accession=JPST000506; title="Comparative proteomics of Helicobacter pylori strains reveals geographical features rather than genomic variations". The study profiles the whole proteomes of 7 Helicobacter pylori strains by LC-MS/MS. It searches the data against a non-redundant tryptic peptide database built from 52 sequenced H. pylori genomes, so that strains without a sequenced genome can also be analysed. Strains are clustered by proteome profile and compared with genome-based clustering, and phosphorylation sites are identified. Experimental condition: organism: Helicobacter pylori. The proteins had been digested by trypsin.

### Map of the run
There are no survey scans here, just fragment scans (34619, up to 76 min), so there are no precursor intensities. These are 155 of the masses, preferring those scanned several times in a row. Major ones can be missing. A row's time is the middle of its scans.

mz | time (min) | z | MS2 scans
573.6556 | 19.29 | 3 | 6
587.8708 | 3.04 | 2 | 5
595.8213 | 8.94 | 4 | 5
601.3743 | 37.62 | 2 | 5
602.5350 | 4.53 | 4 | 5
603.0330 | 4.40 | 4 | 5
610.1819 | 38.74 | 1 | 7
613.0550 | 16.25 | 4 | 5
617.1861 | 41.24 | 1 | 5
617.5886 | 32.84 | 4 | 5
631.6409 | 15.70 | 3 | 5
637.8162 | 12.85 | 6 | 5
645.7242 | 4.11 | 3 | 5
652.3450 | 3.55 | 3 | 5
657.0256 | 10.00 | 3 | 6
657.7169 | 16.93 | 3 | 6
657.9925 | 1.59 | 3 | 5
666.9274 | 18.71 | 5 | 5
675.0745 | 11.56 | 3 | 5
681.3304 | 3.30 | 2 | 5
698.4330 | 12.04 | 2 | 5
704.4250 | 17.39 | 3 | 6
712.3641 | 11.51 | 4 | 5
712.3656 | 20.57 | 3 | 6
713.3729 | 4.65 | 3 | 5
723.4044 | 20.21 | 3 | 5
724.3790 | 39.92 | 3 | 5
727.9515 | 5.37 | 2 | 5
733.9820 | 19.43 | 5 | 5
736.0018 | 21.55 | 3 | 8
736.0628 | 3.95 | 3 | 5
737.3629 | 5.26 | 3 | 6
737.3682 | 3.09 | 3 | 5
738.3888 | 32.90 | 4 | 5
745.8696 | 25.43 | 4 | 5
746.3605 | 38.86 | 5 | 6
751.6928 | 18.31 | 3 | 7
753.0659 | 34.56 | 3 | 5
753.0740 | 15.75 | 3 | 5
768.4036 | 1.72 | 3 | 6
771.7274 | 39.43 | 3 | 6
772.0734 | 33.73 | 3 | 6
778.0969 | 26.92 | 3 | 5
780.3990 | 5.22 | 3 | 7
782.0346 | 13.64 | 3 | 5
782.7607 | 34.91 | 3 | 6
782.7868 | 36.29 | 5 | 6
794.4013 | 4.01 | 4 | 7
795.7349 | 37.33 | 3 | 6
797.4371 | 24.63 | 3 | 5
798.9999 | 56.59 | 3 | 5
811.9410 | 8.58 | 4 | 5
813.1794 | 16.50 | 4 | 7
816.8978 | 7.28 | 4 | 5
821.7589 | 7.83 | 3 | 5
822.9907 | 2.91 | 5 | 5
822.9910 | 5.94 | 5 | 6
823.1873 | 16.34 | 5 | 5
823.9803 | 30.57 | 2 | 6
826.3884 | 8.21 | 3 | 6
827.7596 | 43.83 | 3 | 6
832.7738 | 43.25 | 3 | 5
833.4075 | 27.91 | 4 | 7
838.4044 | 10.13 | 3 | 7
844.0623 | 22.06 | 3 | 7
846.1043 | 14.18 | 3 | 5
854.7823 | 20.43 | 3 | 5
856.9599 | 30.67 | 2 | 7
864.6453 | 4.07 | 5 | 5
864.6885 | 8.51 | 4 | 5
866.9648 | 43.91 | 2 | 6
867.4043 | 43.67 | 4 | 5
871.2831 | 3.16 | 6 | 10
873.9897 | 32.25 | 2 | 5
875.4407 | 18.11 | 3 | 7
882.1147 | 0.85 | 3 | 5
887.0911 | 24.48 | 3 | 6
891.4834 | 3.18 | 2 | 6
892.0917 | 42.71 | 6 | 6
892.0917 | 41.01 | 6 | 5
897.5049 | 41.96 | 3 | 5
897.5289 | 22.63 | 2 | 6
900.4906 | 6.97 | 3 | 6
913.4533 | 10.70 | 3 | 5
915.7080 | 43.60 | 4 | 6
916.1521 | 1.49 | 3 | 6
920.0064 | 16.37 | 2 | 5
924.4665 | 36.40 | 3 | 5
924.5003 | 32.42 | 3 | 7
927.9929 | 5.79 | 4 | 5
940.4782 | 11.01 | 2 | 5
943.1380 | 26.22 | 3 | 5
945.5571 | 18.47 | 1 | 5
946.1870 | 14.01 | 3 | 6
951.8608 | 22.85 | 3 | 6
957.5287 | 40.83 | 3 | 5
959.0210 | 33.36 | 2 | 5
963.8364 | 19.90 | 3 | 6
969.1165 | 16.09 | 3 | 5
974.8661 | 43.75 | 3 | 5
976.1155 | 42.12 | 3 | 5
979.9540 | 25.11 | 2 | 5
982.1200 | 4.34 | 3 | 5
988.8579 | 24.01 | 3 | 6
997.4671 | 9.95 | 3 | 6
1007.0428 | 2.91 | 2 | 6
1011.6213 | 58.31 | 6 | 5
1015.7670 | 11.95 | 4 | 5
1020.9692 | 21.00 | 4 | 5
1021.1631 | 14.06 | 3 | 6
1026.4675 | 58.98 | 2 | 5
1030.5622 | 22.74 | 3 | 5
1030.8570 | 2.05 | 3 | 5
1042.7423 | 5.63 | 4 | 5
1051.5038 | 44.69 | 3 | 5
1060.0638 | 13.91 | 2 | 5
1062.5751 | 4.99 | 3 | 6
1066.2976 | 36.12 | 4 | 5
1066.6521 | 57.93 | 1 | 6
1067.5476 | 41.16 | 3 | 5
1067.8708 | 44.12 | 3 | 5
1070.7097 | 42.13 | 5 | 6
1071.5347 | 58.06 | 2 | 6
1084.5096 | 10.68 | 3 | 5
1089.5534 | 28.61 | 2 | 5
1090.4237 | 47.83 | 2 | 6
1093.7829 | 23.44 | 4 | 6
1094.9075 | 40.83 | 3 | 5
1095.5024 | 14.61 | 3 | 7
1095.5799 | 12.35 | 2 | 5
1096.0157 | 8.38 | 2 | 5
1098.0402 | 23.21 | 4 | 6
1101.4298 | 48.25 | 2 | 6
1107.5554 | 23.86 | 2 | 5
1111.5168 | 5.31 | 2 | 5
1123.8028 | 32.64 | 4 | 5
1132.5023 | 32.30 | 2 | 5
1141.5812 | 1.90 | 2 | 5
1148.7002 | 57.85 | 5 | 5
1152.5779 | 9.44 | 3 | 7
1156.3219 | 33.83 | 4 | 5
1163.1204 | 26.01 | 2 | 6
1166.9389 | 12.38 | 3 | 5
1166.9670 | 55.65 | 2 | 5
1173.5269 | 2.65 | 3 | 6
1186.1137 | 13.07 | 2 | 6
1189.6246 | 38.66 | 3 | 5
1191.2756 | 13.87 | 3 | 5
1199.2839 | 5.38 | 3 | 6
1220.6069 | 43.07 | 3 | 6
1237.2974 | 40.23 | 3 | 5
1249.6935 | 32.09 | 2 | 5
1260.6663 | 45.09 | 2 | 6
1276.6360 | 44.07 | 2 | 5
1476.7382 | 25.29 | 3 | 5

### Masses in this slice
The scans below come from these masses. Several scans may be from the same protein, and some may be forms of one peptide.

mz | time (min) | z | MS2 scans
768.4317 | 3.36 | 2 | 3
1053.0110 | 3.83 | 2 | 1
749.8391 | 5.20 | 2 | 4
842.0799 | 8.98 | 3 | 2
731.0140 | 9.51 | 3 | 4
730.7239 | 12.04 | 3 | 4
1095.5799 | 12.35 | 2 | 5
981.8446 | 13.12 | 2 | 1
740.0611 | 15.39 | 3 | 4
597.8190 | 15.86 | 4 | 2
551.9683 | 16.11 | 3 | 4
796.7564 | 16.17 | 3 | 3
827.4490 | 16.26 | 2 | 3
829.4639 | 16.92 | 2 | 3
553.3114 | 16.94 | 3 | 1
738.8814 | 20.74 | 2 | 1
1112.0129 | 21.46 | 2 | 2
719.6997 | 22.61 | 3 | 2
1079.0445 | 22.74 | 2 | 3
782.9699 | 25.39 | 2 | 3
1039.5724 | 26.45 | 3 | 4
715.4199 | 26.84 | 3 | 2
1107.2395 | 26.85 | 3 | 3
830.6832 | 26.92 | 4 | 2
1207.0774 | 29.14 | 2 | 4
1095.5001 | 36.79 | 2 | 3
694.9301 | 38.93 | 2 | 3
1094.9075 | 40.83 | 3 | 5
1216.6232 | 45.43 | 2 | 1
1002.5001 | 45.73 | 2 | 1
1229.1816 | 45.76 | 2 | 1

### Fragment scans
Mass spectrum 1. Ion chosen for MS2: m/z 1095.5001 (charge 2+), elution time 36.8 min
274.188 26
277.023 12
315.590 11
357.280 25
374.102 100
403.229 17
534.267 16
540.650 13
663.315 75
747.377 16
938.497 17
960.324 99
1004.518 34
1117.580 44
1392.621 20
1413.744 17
Fragment assignments: {"y2": 274.19, "b3": 374.10, "y3": 403.23, "y4": 534.27, "y5": 663.32, "b8": 960.32, "y8": 1004.52, "y9": 1117.58}
Likeliest peptide: [-17.0265]-QDM[+15.9949]VDDQELLELVEMEVR, strong, 90%
Protein: Elongation factor Tu (tuf, P56003)

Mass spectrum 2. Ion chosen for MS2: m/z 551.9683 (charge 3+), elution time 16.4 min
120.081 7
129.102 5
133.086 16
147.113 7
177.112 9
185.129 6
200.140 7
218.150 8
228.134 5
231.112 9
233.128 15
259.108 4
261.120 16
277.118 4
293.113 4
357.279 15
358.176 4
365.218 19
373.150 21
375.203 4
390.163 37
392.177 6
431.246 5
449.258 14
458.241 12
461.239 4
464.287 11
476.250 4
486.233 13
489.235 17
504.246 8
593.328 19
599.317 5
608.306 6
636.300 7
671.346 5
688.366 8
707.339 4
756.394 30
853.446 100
Fragment assignments: {"Imm-F": 120.08, "y1-H2O": 129.10, "y1": 147.11, "internal LA": 185.13, "y2-H2O": 200.14, "y2": 218.15, "internal NI": 228.13, "b2-H2O": 259.11, "b2": 277.12, "internal YE": 293.11, "y3": 365.22, "b3-H2O": 373.15, "internal FNI": 375.20, "internal PYE": 390.16, "y4": 464.29, "a4": 476.25, "b4-H2O": 486.23, "internal PYEV": 489.24, "b4": 504.25, "y5": 593.33, "b5-H2O": 599.32, "internal PYEVF": 636.30, "b6-NH3": 671.35, "b6": 688.37, "internal PYEVFA": 707.34, "y6": 756.39, "y7": 853.45}
Likeliest peptide: EFNILALPYEVFAK, very strong, 99%
Protein: DUF1882 domain-containing protein (DB721_00815, A0A1A9H603)

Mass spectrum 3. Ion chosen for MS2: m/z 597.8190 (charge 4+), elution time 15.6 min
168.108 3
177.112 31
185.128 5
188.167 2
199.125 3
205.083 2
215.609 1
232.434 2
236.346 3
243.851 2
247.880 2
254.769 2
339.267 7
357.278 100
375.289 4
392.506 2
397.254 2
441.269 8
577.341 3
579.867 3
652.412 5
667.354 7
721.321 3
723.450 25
Fragment assignments: {"b2": 185.13, "y3": 397.25, "y6": 652.41, "y7": 723.45}
Likeliest peptide: ALEDNDDPNRIADLIAAALHLK, weak, 60%
Protein: Lon protease (lon, A0A6F8EKQ1), if the peptide is right

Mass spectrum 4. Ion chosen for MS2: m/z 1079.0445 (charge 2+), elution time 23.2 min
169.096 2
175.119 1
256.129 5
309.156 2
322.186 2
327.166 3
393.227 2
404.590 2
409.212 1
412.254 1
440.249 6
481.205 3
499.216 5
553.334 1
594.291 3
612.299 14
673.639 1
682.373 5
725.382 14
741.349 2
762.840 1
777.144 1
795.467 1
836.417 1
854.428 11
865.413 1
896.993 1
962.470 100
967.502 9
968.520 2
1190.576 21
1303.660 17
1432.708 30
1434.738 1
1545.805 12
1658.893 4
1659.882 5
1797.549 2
Fragment assignments: {"internal PA": 169.10, "y1": 175.12, "internal PAS": 256.13, "y2": 322.19, "internal PASA": 327.17, "y3": 393.23, "internal PASAL": 440.25, "b6-H2O": 481.21, "b6": 499.22, "internal PASALL": 553.33, "b7-H2O": 594.29, "b7": 612.30, "b8": 725.38, "b9-H2O": 836.42, "b9": 854.43, "y7": 865.41, "y8": 962.47, "b10": 967.50, "y10": 1190.58, "y11": 1303.66, "y12": 1432.71, "y13": 1545.81, "y14": 1658.89, "y14 13C": 1659.88}
Likeliest peptide: GDPASALLEILDPEQNTAFR, very strong, 99%
Protein: a variant or close relative of Lon protease (lon, A0A6F8EKQ1)

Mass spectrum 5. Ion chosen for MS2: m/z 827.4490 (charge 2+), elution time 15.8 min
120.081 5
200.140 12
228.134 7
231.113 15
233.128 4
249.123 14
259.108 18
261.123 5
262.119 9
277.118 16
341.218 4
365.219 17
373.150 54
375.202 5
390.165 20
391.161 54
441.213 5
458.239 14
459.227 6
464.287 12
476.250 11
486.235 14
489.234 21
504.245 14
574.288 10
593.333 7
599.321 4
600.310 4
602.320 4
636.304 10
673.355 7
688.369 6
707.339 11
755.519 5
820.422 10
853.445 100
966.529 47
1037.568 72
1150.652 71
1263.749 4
The same neutral mass as scan 2, at another charge. Recurring here: scan 2's b2, b4, b6, y3, y4, y5 and y7.
Fragment assignments: {"Imm-F": 120.08, "y2-H2O": 200.14, "internal NI": 228.13, "internal PY-CO": 233.13, "a2": 249.12, "b2-H2O": 259.11, "internal PY": 261.12, "internal FN": 262.12, "b2": 277.12, "internal NIL": 341.22, "y3": 365.22, "b3-H2O": 373.15, "internal FNI": 375.20, "internal PYE": 390.17, "b3": 391.16, "y4": 464.29, "a4": 476.25, "b4-H2O": 486.24, "internal PYEV": 489.23, "b4": 504.25, "y5": 593.33, "b5-H2O": 599.32, "internal PYEVF": 636.30, "b6": 688.37, "internal PYEVFA": 707.34, "y7": 853.45, "y8": 966.53, "y9": 1037.57, "y10": 1150.65}
Likeliest peptide: EFNILALPYEVFAK, very strong, 99%
Protein: DUF1882 domain-containing protein (DB721_00815, A0A1A9H603)

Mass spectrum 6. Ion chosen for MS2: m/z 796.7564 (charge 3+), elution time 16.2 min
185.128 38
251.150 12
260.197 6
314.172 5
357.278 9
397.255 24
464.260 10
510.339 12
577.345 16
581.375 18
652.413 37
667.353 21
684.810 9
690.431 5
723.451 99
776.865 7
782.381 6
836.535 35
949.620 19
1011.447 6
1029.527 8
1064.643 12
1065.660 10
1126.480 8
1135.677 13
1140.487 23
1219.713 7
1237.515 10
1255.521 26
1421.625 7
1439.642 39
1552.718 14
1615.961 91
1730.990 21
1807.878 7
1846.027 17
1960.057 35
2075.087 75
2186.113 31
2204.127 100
Fragment assignments: {"b2": 185.13, "internal LH": 251.15, "y2": 260.20, "b3": 314.17, "y3": 397.26, "y4": 510.34, "y5": 581.38, "y6": 652.41, "internal PNRIAD": 667.35, "y7": 723.45, "b14++": 776.87, "y8": 836.54, "y9": 949.62, "y19-NH3++": 1029.53, "y10": 1064.64, "y11": 1135.68, "b10": 1140.49, "b13-H2O": 1421.63, "b13": 1439.64, "b14": 1552.72, "y15": 1615.96, "y16": 1730.99, "b17": 1807.88, "y17": 1846.03, "y18": 1960.06, "y19": 2075.09, "y20-H2O": 2186.11, "y20": 2204.13}
Likeliest peptide: ALEDNDDPNRIADLIAAALHLK, very strong, 99%
Protein: Lon protease (lon, A0A6F8EKQ1)

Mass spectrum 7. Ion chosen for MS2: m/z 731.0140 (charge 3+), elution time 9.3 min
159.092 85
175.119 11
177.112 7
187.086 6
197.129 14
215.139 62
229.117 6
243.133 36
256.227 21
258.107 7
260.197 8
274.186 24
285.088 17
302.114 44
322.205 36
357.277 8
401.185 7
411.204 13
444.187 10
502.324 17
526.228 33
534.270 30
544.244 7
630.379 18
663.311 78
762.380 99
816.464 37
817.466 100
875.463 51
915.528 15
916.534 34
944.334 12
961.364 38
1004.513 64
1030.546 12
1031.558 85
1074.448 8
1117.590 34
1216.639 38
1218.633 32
Against scan 1, the neutral mass is about 1.03 Da heavier. Shared peaks include scan 1's y2, y4, y5, y8 and y9. Moved by the same mass: that scan's b8 to 961.36.
Fragment assignments: {"y1": 175.12, "y2": 274.19, "y4": 534.27, "y5": 663.31, "y6": 762.38, "y7": 875.46, "b8-NH3": 944.33, "b8": 961.36, "y8": 1004.51, "b9": 1074.45, "y9": 1117.59}
Likeliest peptide: QDMVDDQELLELVEMEVR, very strong, 99%
Protein: Elongation factor Tu (tuf, P56003)

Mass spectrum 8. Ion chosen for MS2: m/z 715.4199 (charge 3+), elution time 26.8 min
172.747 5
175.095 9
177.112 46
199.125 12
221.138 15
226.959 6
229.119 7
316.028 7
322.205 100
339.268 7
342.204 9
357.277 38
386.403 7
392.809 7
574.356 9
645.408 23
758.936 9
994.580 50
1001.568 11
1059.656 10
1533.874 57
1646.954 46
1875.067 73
Fragment assignments: {"internal LD": 229.12, "internal LDL": 342.20, "y6": 645.41, "y18++": 994.58, "y9": 1001.57, "y14": 1533.87, "y15": 1646.95, "y17": 1875.07}
Likeliest peptide: GVLDLLSFGLKNELASLAKR, strong, 90%
Protein: Polyisoprenoid-binding protein (CV728_05855, A0A518YG59)

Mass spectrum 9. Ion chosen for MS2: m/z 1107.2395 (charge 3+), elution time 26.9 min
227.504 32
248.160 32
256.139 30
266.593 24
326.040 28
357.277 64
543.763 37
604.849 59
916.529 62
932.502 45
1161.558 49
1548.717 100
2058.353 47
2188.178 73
Fragment assignments: {"y2": 248.16, "b8": 916.53, "y10": 1161.56, "y13": 1548.72}
Likeliest peptide: ILDEAFKVENALLTTIHSYTNDQNLLDTK, weak, 60%
Protein: Glyceraldehyde-3-phosphate dehydrogenase (AM496_01705, A0ABD4B6X4), if the peptide is right

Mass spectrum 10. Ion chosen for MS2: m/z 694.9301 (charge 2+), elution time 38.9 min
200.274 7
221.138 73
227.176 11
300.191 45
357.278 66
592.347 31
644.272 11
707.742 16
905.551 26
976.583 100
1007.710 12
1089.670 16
Fragment assignments: {"internal LI": 227.18, "b3": 300.19, "y6": 592.35, "y9": 905.55, "y10": 976.58, "y11": 1089.67}
Likeliest peptide: SVLIASLLGAFGLK, strong, 90%
Protein: DNA repair protein RecN (recN, O25943)

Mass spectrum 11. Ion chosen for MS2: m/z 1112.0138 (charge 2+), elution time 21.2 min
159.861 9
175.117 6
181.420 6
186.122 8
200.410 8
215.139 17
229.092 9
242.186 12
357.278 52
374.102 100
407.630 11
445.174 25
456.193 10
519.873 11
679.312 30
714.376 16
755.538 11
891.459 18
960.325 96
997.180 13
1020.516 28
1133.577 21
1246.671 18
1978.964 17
Fragment assignments: {"y1": 175.12, "b3-NH3": 374.10, "y5": 679.31, "y6-CH4SO": 714.38, "y7": 891.46, "b8-NH3": 960.33, "y8": 1020.52, "y9": 1133.58, "y10": 1246.67}
Likeliest peptide: QDM[+15.9949]VDDQELLELVEM[+15.9949]EVR, strong, 90%
Protein: Elongation factor Tu (tuf, P56003)

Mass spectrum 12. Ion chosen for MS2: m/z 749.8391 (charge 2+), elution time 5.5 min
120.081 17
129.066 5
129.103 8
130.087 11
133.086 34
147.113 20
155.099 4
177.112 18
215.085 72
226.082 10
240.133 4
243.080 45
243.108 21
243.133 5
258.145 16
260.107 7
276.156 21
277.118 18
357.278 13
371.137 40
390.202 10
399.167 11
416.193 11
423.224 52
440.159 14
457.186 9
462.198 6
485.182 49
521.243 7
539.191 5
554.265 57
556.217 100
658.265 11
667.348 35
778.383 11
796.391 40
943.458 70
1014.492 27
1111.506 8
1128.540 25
Fragment assignments: {"Imm-F": 120.08, "y1-H2O": 129.10, "y1-NH3": 130.09, "y1": 147.11, "a2": 215.09, "b2": 243.08, "internal QN": 243.11, "internal EI": 243.13, "y2-H2O": 258.15, "y2": 276.16, "internal FE": 277.12, "b3": 371.14, "internal FEI": 390.20, "y3": 423.22, "a4": 457.19, "internal NAFE": 462.20, "b4": 485.18, "internal FEIM": 521.24, "b5-NH3": 539.19, "y4": 554.27, "b5": 556.22, "y5": 667.35, "y6-H2O": 778.38, "y6": 796.39, "y7": 943.46, "y8": 1014.49, "y9-NH3": 1111.51, "y9": 1128.54}
Likeliest peptide: C[+39.9949]VQNAFEIMFEK, moderate, 75%
Protein: Methionine--tRNA ligase (metG, P56127), if the peptide is right

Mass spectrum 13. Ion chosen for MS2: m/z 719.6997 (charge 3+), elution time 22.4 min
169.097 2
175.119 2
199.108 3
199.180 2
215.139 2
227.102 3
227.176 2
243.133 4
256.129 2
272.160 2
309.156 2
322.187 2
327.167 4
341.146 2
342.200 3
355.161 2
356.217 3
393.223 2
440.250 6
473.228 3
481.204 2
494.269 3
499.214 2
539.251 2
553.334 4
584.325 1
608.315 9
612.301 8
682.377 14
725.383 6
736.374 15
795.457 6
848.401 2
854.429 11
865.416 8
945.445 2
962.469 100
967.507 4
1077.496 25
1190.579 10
Same neutral mass as scan 4, in a different charge state. The peaks in common include scan 4's b9, b10, y1, y2, y3, y7, y8 and y10.
Fragment assignments: {"internal PA": 169.10, "y1": 175.12, "internal PE-CO": 199.11, "internal LL-CO": 199.18, "internal LE-CO": 215.14, "internal PE": 227.10, "internal LL": 227.18, "internal LE": 243.13, "internal PAS": 256.13, "internal SAL": 272.16, "y2": 322.19, "internal PASA": 327.17, "b4": 341.15, "internal ILD": 342.20, "internal PEQ": 355.16, "internal LLE": 356.22, "y3": 393.22, "internal PASAL": 440.25, "y8-NH3++": 473.23, "b6-H2O": 481.20, "y4": 494.27, "b6": 499.21, "y9++": 539.25, "internal PASALL": 553.33, "y5": 608.32, "b7": 612.30, "b8": 725.38, "y6": 736.37, "b9": 854.43, "y7": 865.42, "y8-NH3": 945.45, "y8": 962.47, "b10": 967.51, "y9": 1077.50, "y10": 1190.58}
Likeliest peptide: GDPASALLEILDPEQNTAFR, very strong, 99%
Protein: a variant or close relative of Lon protease (lon, A0A6F8EKQ1)

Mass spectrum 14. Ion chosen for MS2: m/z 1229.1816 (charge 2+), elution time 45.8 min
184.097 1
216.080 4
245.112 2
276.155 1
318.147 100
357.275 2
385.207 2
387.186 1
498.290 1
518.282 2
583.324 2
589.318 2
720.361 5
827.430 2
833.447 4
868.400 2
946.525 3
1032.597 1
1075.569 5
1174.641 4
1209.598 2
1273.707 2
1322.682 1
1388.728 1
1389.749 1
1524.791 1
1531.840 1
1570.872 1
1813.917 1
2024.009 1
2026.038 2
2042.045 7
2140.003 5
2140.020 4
Fragment assignments: {"b3": 385.21, "b4": 498.29, "y15": 1531.84}
Likeliest peptide: [+57.0215]-DVLLLDVTPLSLGIETLGGVM[+15.9949]TK, very weak, 25% or D[+57.0215]VLLLDVTPLSLGIETLGGVM[+15.9949]TK, very weak, 10%
The peaks do not settle the modification site.
Protein: Chaperone protein DnaK (dnaK, P55994), if the peptide is right

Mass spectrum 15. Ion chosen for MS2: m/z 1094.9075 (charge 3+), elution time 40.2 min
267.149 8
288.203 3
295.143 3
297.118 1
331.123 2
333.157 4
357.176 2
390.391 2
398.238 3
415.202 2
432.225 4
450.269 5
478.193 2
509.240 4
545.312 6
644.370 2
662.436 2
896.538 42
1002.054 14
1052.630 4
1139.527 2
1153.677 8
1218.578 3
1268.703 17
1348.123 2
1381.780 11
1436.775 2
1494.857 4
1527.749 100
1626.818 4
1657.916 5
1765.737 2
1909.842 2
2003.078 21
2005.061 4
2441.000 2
Fragment assignments: {"a2": 267.15, "b2": 295.14, "internal TND": 331.12, "internal LEN": 357.18, "y4": 450.27, "internal FTND": 478.19, "internal PTFY": 509.24, "y6": 662.44, "y8": 896.54, "y18++": 1002.05, "y10": 1052.63, "y11": 1153.68, "y12": 1268.70, "y13": 1381.78, "y14": 1494.86, "y15": 1657.92, "y18": 2003.08}
Likeliest peptide: FFTNDSVLENIPTFYLIDTGVPHLVGFVK, strong, 90%
Protein: a variant or close relative of Diaminopimelate epimerase (dapF, A0ABD4B6E4)

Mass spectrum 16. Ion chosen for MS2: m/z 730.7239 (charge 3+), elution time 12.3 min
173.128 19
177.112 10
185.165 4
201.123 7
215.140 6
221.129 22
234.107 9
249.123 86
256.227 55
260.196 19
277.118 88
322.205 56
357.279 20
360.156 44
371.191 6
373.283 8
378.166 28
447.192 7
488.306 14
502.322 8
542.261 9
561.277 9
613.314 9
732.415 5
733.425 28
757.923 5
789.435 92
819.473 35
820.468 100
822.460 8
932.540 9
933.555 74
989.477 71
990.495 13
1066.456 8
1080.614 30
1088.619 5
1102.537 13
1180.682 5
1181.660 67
Fragment assignments: {"y2": 260.20, "y3": 373.28, "y4": 502.32, "b6": 613.31, "y6": 732.42, "y7": 789.44, "y18++": 990.50, "y10": 1088.62, "b10": 1102.54}
Likeliest peptide: LPSSIDFNDLVSIGTEELIK, strong, 90%
Protein: RNA POLYMERASE SIGMA FACTOR (Sigma 28) (fliA, Q9ZM31)

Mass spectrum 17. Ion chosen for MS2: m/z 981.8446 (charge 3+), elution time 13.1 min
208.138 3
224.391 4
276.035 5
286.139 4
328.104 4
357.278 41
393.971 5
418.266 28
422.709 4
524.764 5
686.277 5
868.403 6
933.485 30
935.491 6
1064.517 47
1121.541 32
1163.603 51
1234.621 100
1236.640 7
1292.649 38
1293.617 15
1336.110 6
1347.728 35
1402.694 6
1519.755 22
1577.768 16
Fragment assignments: {"internal IGD": 286.14, "y4": 418.27, "y9": 933.49, "b8": 935.49, "b10": 1121.54, "b11": 1234.62, "y24++": 1292.65, "b12": 1347.73, "b14": 1519.76}
Likeliest peptide: KLDTLSYNDALIGDIEVM[+15.9949]DDTAISLAK with an M+3 precursor, strong, 90%
Protein: Uridylate kinase (pyrH, P56106)

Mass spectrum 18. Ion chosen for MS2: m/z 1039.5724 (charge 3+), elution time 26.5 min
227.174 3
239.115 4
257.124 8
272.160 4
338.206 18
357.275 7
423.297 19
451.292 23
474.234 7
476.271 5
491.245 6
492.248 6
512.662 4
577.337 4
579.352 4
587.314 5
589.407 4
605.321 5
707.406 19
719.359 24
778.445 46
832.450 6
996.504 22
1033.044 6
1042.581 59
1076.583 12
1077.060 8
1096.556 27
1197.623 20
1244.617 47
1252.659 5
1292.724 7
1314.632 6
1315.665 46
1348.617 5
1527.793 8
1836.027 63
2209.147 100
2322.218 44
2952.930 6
Fragment assignments: {"internal IL": 227.17, "internal QQ": 257.12, "b3-NH3": 338.21, "b4-NH3": 451.29, "y5": 491.25, "b5-NH3": 579.35, "b6-NH3": 707.41, "y7": 719.36, "b7-NH3": 778.45, "y8": 832.45, "y19++": 1033.04, "y10": 1042.58, "y20++": 1076.58, "y21-NH3++": 1096.56, "y24-NH3++": 1252.66, "y12": 1292.72, "y17": 1836.03, "y21": 2209.15, "y22": 2322.22}
Likeliest peptide: QILIQQALGSNDPIVYAHLPIILDEASGK, strong, 90%
Protein: a variant or close relative of GlutamylGlutaminyl-tRNA synthetase (gltX2, O25360)

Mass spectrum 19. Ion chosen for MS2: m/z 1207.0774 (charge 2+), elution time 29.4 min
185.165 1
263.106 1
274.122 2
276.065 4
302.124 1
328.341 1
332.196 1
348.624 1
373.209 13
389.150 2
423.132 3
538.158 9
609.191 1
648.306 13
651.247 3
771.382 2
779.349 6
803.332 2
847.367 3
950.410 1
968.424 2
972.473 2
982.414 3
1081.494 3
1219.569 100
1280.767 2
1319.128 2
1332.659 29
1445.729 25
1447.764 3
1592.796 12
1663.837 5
Fragment assignments: {"a2": 185.17, "internal LC[+57.0215]": 274.12, "internal C[+57.0215]D": 276.07, "internal AFL": 332.20, "y3": 373.21, "internal LC[+57.0215]D": 389.15, "internal C[+57.0215]DF": 423.13, "internal C[+57.0215]DFD": 538.16, "y6": 648.31, "y7": 779.35, "b7-H2O": 803.33, "b8-H2O": 950.41, "b8": 968.42, "b9": 1081.49, "y11": 1219.57, "y12": 1332.66, "y13": 1445.73, "y14": 1592.80, "y15": 1663.84}
Likeliest peptide: VLC[+57.0215]DFDAFLLPETLMSGMPEK, strong, 90%
Protein: Uncharacterized protein (F7218_05970, A0A7K1P129)

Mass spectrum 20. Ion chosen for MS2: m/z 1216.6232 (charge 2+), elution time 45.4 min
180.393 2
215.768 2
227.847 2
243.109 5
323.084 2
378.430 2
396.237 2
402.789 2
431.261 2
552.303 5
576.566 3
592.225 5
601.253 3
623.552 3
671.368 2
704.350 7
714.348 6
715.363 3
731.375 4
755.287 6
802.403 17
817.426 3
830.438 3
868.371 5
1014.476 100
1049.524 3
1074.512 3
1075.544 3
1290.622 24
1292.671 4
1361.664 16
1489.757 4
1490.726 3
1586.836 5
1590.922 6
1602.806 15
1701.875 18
Fragment assignments: {"internal NAG": 243.11, "y4": 552.30, "internal PDSYE": 592.23, "b6-NH3": 601.25, "b7-NH3": 714.35, "y5": 715.36, "b7": 731.38, "internal PDSYEY": 755.29, "y6": 802.40, "b8": 830.44, "y8": 1014.48, "y10": 1290.62, "y11": 1361.66, "y13": 1602.81, "y14": 1701.88}
Likeliest peptide: FDLNAGIVLQAYIPDSYEYLK, strong, 90%
Protein: L-glutamate gamma-semialdehyde dehydrogenase (F7218_02085, A0A7K1NZN3)

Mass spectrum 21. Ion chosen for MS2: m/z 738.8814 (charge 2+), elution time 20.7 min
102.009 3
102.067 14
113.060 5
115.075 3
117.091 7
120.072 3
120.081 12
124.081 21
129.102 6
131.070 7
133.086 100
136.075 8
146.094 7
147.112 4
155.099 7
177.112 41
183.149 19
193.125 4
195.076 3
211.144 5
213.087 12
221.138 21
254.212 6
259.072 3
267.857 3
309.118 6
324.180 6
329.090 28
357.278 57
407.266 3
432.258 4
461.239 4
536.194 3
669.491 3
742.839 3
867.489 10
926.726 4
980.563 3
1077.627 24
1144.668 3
Fragment assignments: {"Imm-F": 120.08, "y1-H2O": 129.10, "y1": 147.11, "b3": 329.09, "y3": 407.27, "y7": 867.49, "y8": 980.56, "y9": 1077.63}
Likeliest peptide: [-17.0265]-QGC[+57.0215]APLFLEAFIK, very strong, 99%
Protein: SAM-dependent methyltransferase (NCTC13094_01126, A0A377RVJ2)

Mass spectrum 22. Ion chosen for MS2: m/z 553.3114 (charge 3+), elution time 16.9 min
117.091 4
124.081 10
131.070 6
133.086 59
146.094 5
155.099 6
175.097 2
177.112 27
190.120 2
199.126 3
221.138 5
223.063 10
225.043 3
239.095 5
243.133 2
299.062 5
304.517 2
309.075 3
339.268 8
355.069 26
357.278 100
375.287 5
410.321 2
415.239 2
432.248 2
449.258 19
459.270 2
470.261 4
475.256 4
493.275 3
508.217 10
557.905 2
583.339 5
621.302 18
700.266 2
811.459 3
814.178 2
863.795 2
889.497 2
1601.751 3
Fragment assignments: {"y7-H2O++": 415.24, "b4": 470.26, "y4": 508.22, "b5": 583.34, "y5": 621.30, "b7": 811.46}
Likeliest peptide: QVLEILDLIINSC[+57.0215]K, strong, 90%
Protein: Arginase (rocF, A0A7K1NZK5)

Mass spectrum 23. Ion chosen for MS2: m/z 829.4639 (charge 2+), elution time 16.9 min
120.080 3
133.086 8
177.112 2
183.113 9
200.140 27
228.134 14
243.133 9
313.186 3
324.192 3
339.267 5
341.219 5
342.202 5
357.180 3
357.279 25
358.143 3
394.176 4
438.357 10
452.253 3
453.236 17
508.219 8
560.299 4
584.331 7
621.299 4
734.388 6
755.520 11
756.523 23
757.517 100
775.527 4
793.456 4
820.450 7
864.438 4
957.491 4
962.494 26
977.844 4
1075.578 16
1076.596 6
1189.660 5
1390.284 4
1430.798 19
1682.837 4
Fragment assignments: {"a2": 200.14, "b2": 228.13, "b3-NH3": 324.19, "b3": 341.22, "internal VLE": 342.20, "y3": 394.18, "b4-H2O": 452.25, "b4-NH3": 453.24, "y4": 508.22, "y5": 621.30, "y6": 734.39, "b7-H2O": 793.46, "p-H2O++": 820.45, "y8": 962.49, "y9": 1075.58, "y12": 1430.80}
Likeliest peptide: QVLEILDLIINSC[+57.0215]K, very strong, 99%
Protein: Arginase (rocF, A0A7K1NZK5)

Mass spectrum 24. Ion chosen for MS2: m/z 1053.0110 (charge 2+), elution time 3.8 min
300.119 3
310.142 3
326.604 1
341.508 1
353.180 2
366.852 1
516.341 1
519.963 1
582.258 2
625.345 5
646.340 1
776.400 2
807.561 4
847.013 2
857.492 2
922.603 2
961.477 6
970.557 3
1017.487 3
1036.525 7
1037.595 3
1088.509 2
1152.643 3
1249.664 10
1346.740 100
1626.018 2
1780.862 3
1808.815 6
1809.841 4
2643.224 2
Fragment assignments: none made
Likeliest peptide: unknown

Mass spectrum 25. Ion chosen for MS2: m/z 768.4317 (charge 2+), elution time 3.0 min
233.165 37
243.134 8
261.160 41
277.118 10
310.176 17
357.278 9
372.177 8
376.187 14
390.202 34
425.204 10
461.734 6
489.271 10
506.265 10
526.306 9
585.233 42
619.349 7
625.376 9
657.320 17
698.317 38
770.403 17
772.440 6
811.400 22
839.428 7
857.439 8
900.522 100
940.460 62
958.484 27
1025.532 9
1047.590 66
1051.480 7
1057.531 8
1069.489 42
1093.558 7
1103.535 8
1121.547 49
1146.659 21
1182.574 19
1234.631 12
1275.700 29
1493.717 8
Fragment assignments: {"a2": 233.17, "b2": 261.16, "internal FE": 277.12, "internal FEV": 376.19, "b3": 390.20, "b4": 489.27, "y4": 506.27, "internal PLALM": 526.31, "y5": 619.35, "internal PLALMV": 625.38, "y8": 900.52, "y9": 1047.59, "y10": 1146.66, "y11": 1275.70}
Likeliest peptide: LFEVFPLALMVEK, very strong, 99%
Protein: Fructose-1,6-bisphosphatase class 1 (fbp, A0A0L0Q431)

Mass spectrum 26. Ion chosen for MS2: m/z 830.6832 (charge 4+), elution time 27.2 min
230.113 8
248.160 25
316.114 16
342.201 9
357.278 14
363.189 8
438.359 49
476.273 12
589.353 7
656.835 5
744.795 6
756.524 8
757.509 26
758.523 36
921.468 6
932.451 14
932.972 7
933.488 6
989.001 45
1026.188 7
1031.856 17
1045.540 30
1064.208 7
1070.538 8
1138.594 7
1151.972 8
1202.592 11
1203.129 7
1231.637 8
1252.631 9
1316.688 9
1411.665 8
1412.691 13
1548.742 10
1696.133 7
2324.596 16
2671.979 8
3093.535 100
Fragment assignments: {"y2": 248.16, "internal DEA": 316.11, "b3": 342.20, "y3": 363.19, "y4": 476.27, "y5": 589.35, "y16++": 932.45, "y17++": 989.00, "y27+++": 1031.86, "b9": 1045.54, "y21++": 1202.59, "y12": 1411.67, "y13": 1548.74, "y27": 3093.54}
Likeliest peptide: ILDEAFKVENALLTTIHSYTNDQNLLDTK, strong, 90%
Protein: Glyceraldehyde-3-phosphate dehydrogenase (AM496_01705, A0ABD4B6X4)

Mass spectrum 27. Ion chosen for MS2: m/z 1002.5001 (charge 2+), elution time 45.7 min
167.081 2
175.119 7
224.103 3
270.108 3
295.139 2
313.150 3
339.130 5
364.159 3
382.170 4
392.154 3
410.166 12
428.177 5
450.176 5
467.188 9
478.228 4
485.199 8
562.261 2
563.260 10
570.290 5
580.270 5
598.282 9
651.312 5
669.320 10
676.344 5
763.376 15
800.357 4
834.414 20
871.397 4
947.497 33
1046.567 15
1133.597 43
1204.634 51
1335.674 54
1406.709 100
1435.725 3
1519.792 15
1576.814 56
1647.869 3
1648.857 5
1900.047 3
Fragment assignments: {"y1": 175.12, "b3": 270.11, "internal GPSA": 313.15, "b4-H2O": 339.13, "b5-H2O": 410.17, "b5": 428.18, "y3": 450.18, "b6-H2O": 467.19, "b6": 485.20, "y4": 563.26, "a7": 570.29, "b7-H2O": 580.27, "b7": 598.28, "b8-H2O": 651.31, "b8": 669.32, "y5": 676.34, "y6": 763.38, "b9": 800.36, "y7": 834.41, "b10": 871.40, "y8": 947.50, "y9": 1046.57, "y10": 1133.60, "y11": 1204.63, "y12": 1335.67, "y13": 1406.71, "y14": 1519.79, "y15": 1576.81}
Likeliest peptide: DGPSAGIAMASVIASILC[+57.0215]DR, very strong, 99%
Protein: Lon protease (lon, A0A6F8EKQ1)

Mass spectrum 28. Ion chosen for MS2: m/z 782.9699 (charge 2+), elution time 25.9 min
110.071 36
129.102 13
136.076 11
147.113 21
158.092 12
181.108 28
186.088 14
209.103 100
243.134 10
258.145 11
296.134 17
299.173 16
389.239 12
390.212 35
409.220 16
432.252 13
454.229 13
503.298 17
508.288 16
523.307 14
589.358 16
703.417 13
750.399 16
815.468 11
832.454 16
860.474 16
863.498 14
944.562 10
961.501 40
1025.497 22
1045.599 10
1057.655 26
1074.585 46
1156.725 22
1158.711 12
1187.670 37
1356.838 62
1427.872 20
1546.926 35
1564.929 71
Fragment assignments: {"Imm-H": 110.07, "y1-H2O": 129.10, "y1": 147.11, "a2": 181.11, "b2": 209.10, "internal IE": 243.13, "y2-H2O": 258.15, "b3": 296.13, "y3": 389.24, "b4": 409.22, "b8++": 432.25, "b5": 508.29, "b10-H2O++": 523.31, "y5": 589.36, "b8": 863.50, "y8": 944.56, "b10-H2O": 1045.60, "y9": 1057.66, "y10": 1156.73, "y12": 1356.84, "y13": 1427.87, "p": 1564.93}
Likeliest peptide: HASIVIEIISLLEK, very strong, 99%
Protein: Fructose-1,6-bisphosphatase class 1 (fbp, A0A0L0Q431)

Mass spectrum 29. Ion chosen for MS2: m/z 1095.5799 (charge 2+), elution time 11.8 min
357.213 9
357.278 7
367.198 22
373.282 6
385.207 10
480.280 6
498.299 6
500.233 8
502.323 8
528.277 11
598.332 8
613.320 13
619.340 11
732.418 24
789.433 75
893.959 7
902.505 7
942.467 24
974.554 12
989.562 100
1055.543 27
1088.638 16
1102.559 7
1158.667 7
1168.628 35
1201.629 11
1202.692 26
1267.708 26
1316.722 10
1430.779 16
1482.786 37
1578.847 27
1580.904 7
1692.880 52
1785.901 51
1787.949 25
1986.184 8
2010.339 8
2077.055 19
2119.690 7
The same neutral mass as scan 16, in a different charge state and at about the same time. The peaks in common include scan 16's b6, b10, y3, y4, y6, y7 and y10.
Fragment assignments: {"a4": 357.21, "b4-H2O": 367.20, "y3": 373.28, "b4": 385.21, "b5-H2O": 480.28, "b5": 498.30, "internal PSSID": 500.23, "y4": 502.32, "b6": 613.32, "y6": 732.42, "y7": 789.43, "y8": 902.51, "y9": 989.56, "y10": 1088.64, "b10": 1102.56, "b11": 1201.63, "y12": 1316.72, "y13": 1430.78, "y15": 1692.88, "y16-H2O": 1787.95, "y19": 2077.06}
Likeliest peptide: LPSSIDFNDLVSIGTEELIK, very strong, 99%
Protein: RNA POLYMERASE SIGMA FACTOR (Sigma 28) (fliA, Q9ZM31)

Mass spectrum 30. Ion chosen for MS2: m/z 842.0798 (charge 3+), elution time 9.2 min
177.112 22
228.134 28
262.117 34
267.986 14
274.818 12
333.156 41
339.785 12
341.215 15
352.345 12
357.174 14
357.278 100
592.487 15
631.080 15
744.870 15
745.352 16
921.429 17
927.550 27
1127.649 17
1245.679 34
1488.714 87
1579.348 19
Fragment assignments: {"b2": 262.12, "b3": 333.16, "internal LEN": 357.17, "y12++": 744.87, "y7": 921.43, "y12": 1488.71}
Likeliest peptide: FNAFLENLSPLDLENFFNHSR, weak, 60%
Protein: DEAD/DEAH box helicase (F7218_03320, A0A7K1NZQ9), if the peptide is right

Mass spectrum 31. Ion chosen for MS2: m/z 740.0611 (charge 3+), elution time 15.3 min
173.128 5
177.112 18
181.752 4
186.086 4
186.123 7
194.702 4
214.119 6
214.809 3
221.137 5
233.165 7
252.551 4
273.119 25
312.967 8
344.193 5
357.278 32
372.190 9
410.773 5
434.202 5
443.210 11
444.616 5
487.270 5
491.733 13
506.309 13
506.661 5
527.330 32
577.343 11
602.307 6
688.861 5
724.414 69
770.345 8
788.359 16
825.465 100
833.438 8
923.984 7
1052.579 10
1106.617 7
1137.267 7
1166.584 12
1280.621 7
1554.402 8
Fragment assignments: {"internal AN": 186.09, "b8-H2O++": 434.20, "b8++": 443.21, "b9++": 491.73, "y4": 506.31, "y5": 577.34, "y6": 724.41, "b7-H2O": 770.35, "b7": 788.36, "y7": 825.47, "y9": 1052.58, "y10-NH3": 1106.62, "b11": 1166.58, "b12": 1280.62}
Likeliest peptide: LDSSHTFPPLANLTFALFAR, strong, 90%
Protein: Polyphosphate kinase (ppk, A0A377RMJ1)

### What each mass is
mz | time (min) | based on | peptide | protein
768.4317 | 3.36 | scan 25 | LFEVFPLALMVEK | fbp
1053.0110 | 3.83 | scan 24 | unknown | -
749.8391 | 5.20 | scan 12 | C[+39.9949]VQNAFEIMFEK (uncertain) | metG, if the peptide is right
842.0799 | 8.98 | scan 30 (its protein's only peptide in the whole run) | FNAFLENLSPLDLENFFNHSR (uncertain) | DEAD/DEAH box helicase (A0A7K1NZQ9), if the peptide is right (rests on one peptide)
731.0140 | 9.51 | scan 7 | QDMVDDQELLELVEMEVR | tuf
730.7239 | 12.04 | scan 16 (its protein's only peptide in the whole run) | LPSSIDFNDLVSIGTEELIK | fliA (rests on one peptide)
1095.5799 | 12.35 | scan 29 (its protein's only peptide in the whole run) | LPSSIDFNDLVSIGTEELIK | fliA (rests on one peptide)
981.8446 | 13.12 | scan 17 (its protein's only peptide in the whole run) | KLDTLSYNDALIGDIEVM[+15.9949]DDTAISLAK with an M+3 precursor | pyrH (rests on one peptide)
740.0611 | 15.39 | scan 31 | LDSSHTFPPLANLTFALFAR | ppk
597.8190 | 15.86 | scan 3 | ALEDNDDPNRIADLIAAALHLK (uncertain) | lon, if the peptide is right
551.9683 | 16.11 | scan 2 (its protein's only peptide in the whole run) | EFNILALPYEVFAK | DUF1882 domain-containing protein (A0A1A9H603) (rests on one peptide)
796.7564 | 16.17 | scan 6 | ALEDNDDPNRIADLIAAALHLK | lon
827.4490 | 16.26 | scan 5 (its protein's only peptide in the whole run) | EFNILALPYEVFAK | DUF1882 domain-containing protein (A0A1A9H603) (rests on one peptide)
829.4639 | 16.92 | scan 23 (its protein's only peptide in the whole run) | QVLEILDLIINSC[+57.0215]K | rocF (rests on one peptide)
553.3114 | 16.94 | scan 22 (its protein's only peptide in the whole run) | QVLEILDLIINSC[+57.0215]K | rocF (rests on one peptide)
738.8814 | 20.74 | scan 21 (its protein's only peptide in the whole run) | [-17.0265]-QGC[+57.0215]APLFLEAFIK | SAM-dependent methyltransferase (A0A377RVJ2) (rests on one peptide)
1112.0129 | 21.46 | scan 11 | QDM[+15.9949]VDDQELLELVEM[+15.9949]EVR | tuf
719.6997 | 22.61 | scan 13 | GDPASALLEILDPEQNTAFR | a variant or close relative of lon
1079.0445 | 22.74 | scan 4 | GDPASALLEILDPEQNTAFR | a variant or close relative of lon
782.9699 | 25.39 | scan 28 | HASIVIEIISLLEK | fbp
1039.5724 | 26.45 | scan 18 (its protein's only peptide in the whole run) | QILIQQALGSNDPIVYAHLPIILDEASGK | a variant or close relative of gltX2 (rests on one peptide)
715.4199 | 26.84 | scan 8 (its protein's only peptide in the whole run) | GVLDLLSFGLKNELASLAKR | Polyisoprenoid-binding protein (A0A518YG59) (rests on one peptide)
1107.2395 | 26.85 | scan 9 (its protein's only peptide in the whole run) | ILDEAFKVENALLTTIHSYTNDQNLLDTK (uncertain) | Glyceraldehyde-3-phosphate dehydrogenase (A0ABD4B6X4), if the peptide is right (rests on one peptide)
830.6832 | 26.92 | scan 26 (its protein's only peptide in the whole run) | ILDEAFKVENALLTTIHSYTNDQNLLDTK | Glyceraldehyde-3-phosphate dehydrogenase (A0ABD4B6X4) (rests on one peptide)
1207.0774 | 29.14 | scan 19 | VLC[+57.0215]DFDAFLLPETLMSGMPEK | Uncharacterized protein (A0A7K1P129)
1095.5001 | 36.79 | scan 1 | [-17.0265]-QDM[+15.9949]VDDQELLELVEMEVR | tuf
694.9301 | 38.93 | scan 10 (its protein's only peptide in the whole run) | SVLIASLLGAFGLK | recN (rests on one peptide)
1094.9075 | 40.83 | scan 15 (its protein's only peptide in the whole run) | FFTNDSVLENIPTFYLIDTGVPHLVGFVK | a variant or close relative of dapF (rests on one peptide)
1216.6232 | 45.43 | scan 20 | FDLNAGIVLQAYIPDSYEYLK | L-glutamate gamma-semialdehyde dehydrogenase (A0A7K1NZN3)
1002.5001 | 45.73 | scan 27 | DGPSAGIAMASVIASILC[+57.0215]DR | lon
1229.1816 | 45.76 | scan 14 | [+57.0215]-DVLLLDVTPLSLGIETLGGVM[+15.9949]TK (only a guess) | dnaK, if the peptide is right

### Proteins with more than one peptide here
- Scans 4, 6, 13 and 27: 3 peptides of Lon protease (lon, A0A6F8EKQ1) or of its close relatives. Scan 3 may belong here too.
- Scans 25 and 28: 2 peptides of Fructose-1,6-bisphosphatase class 1 (fbp, A0A0L0Q431). These scans cover residues 10-23 and 230-242 of its 290 residues.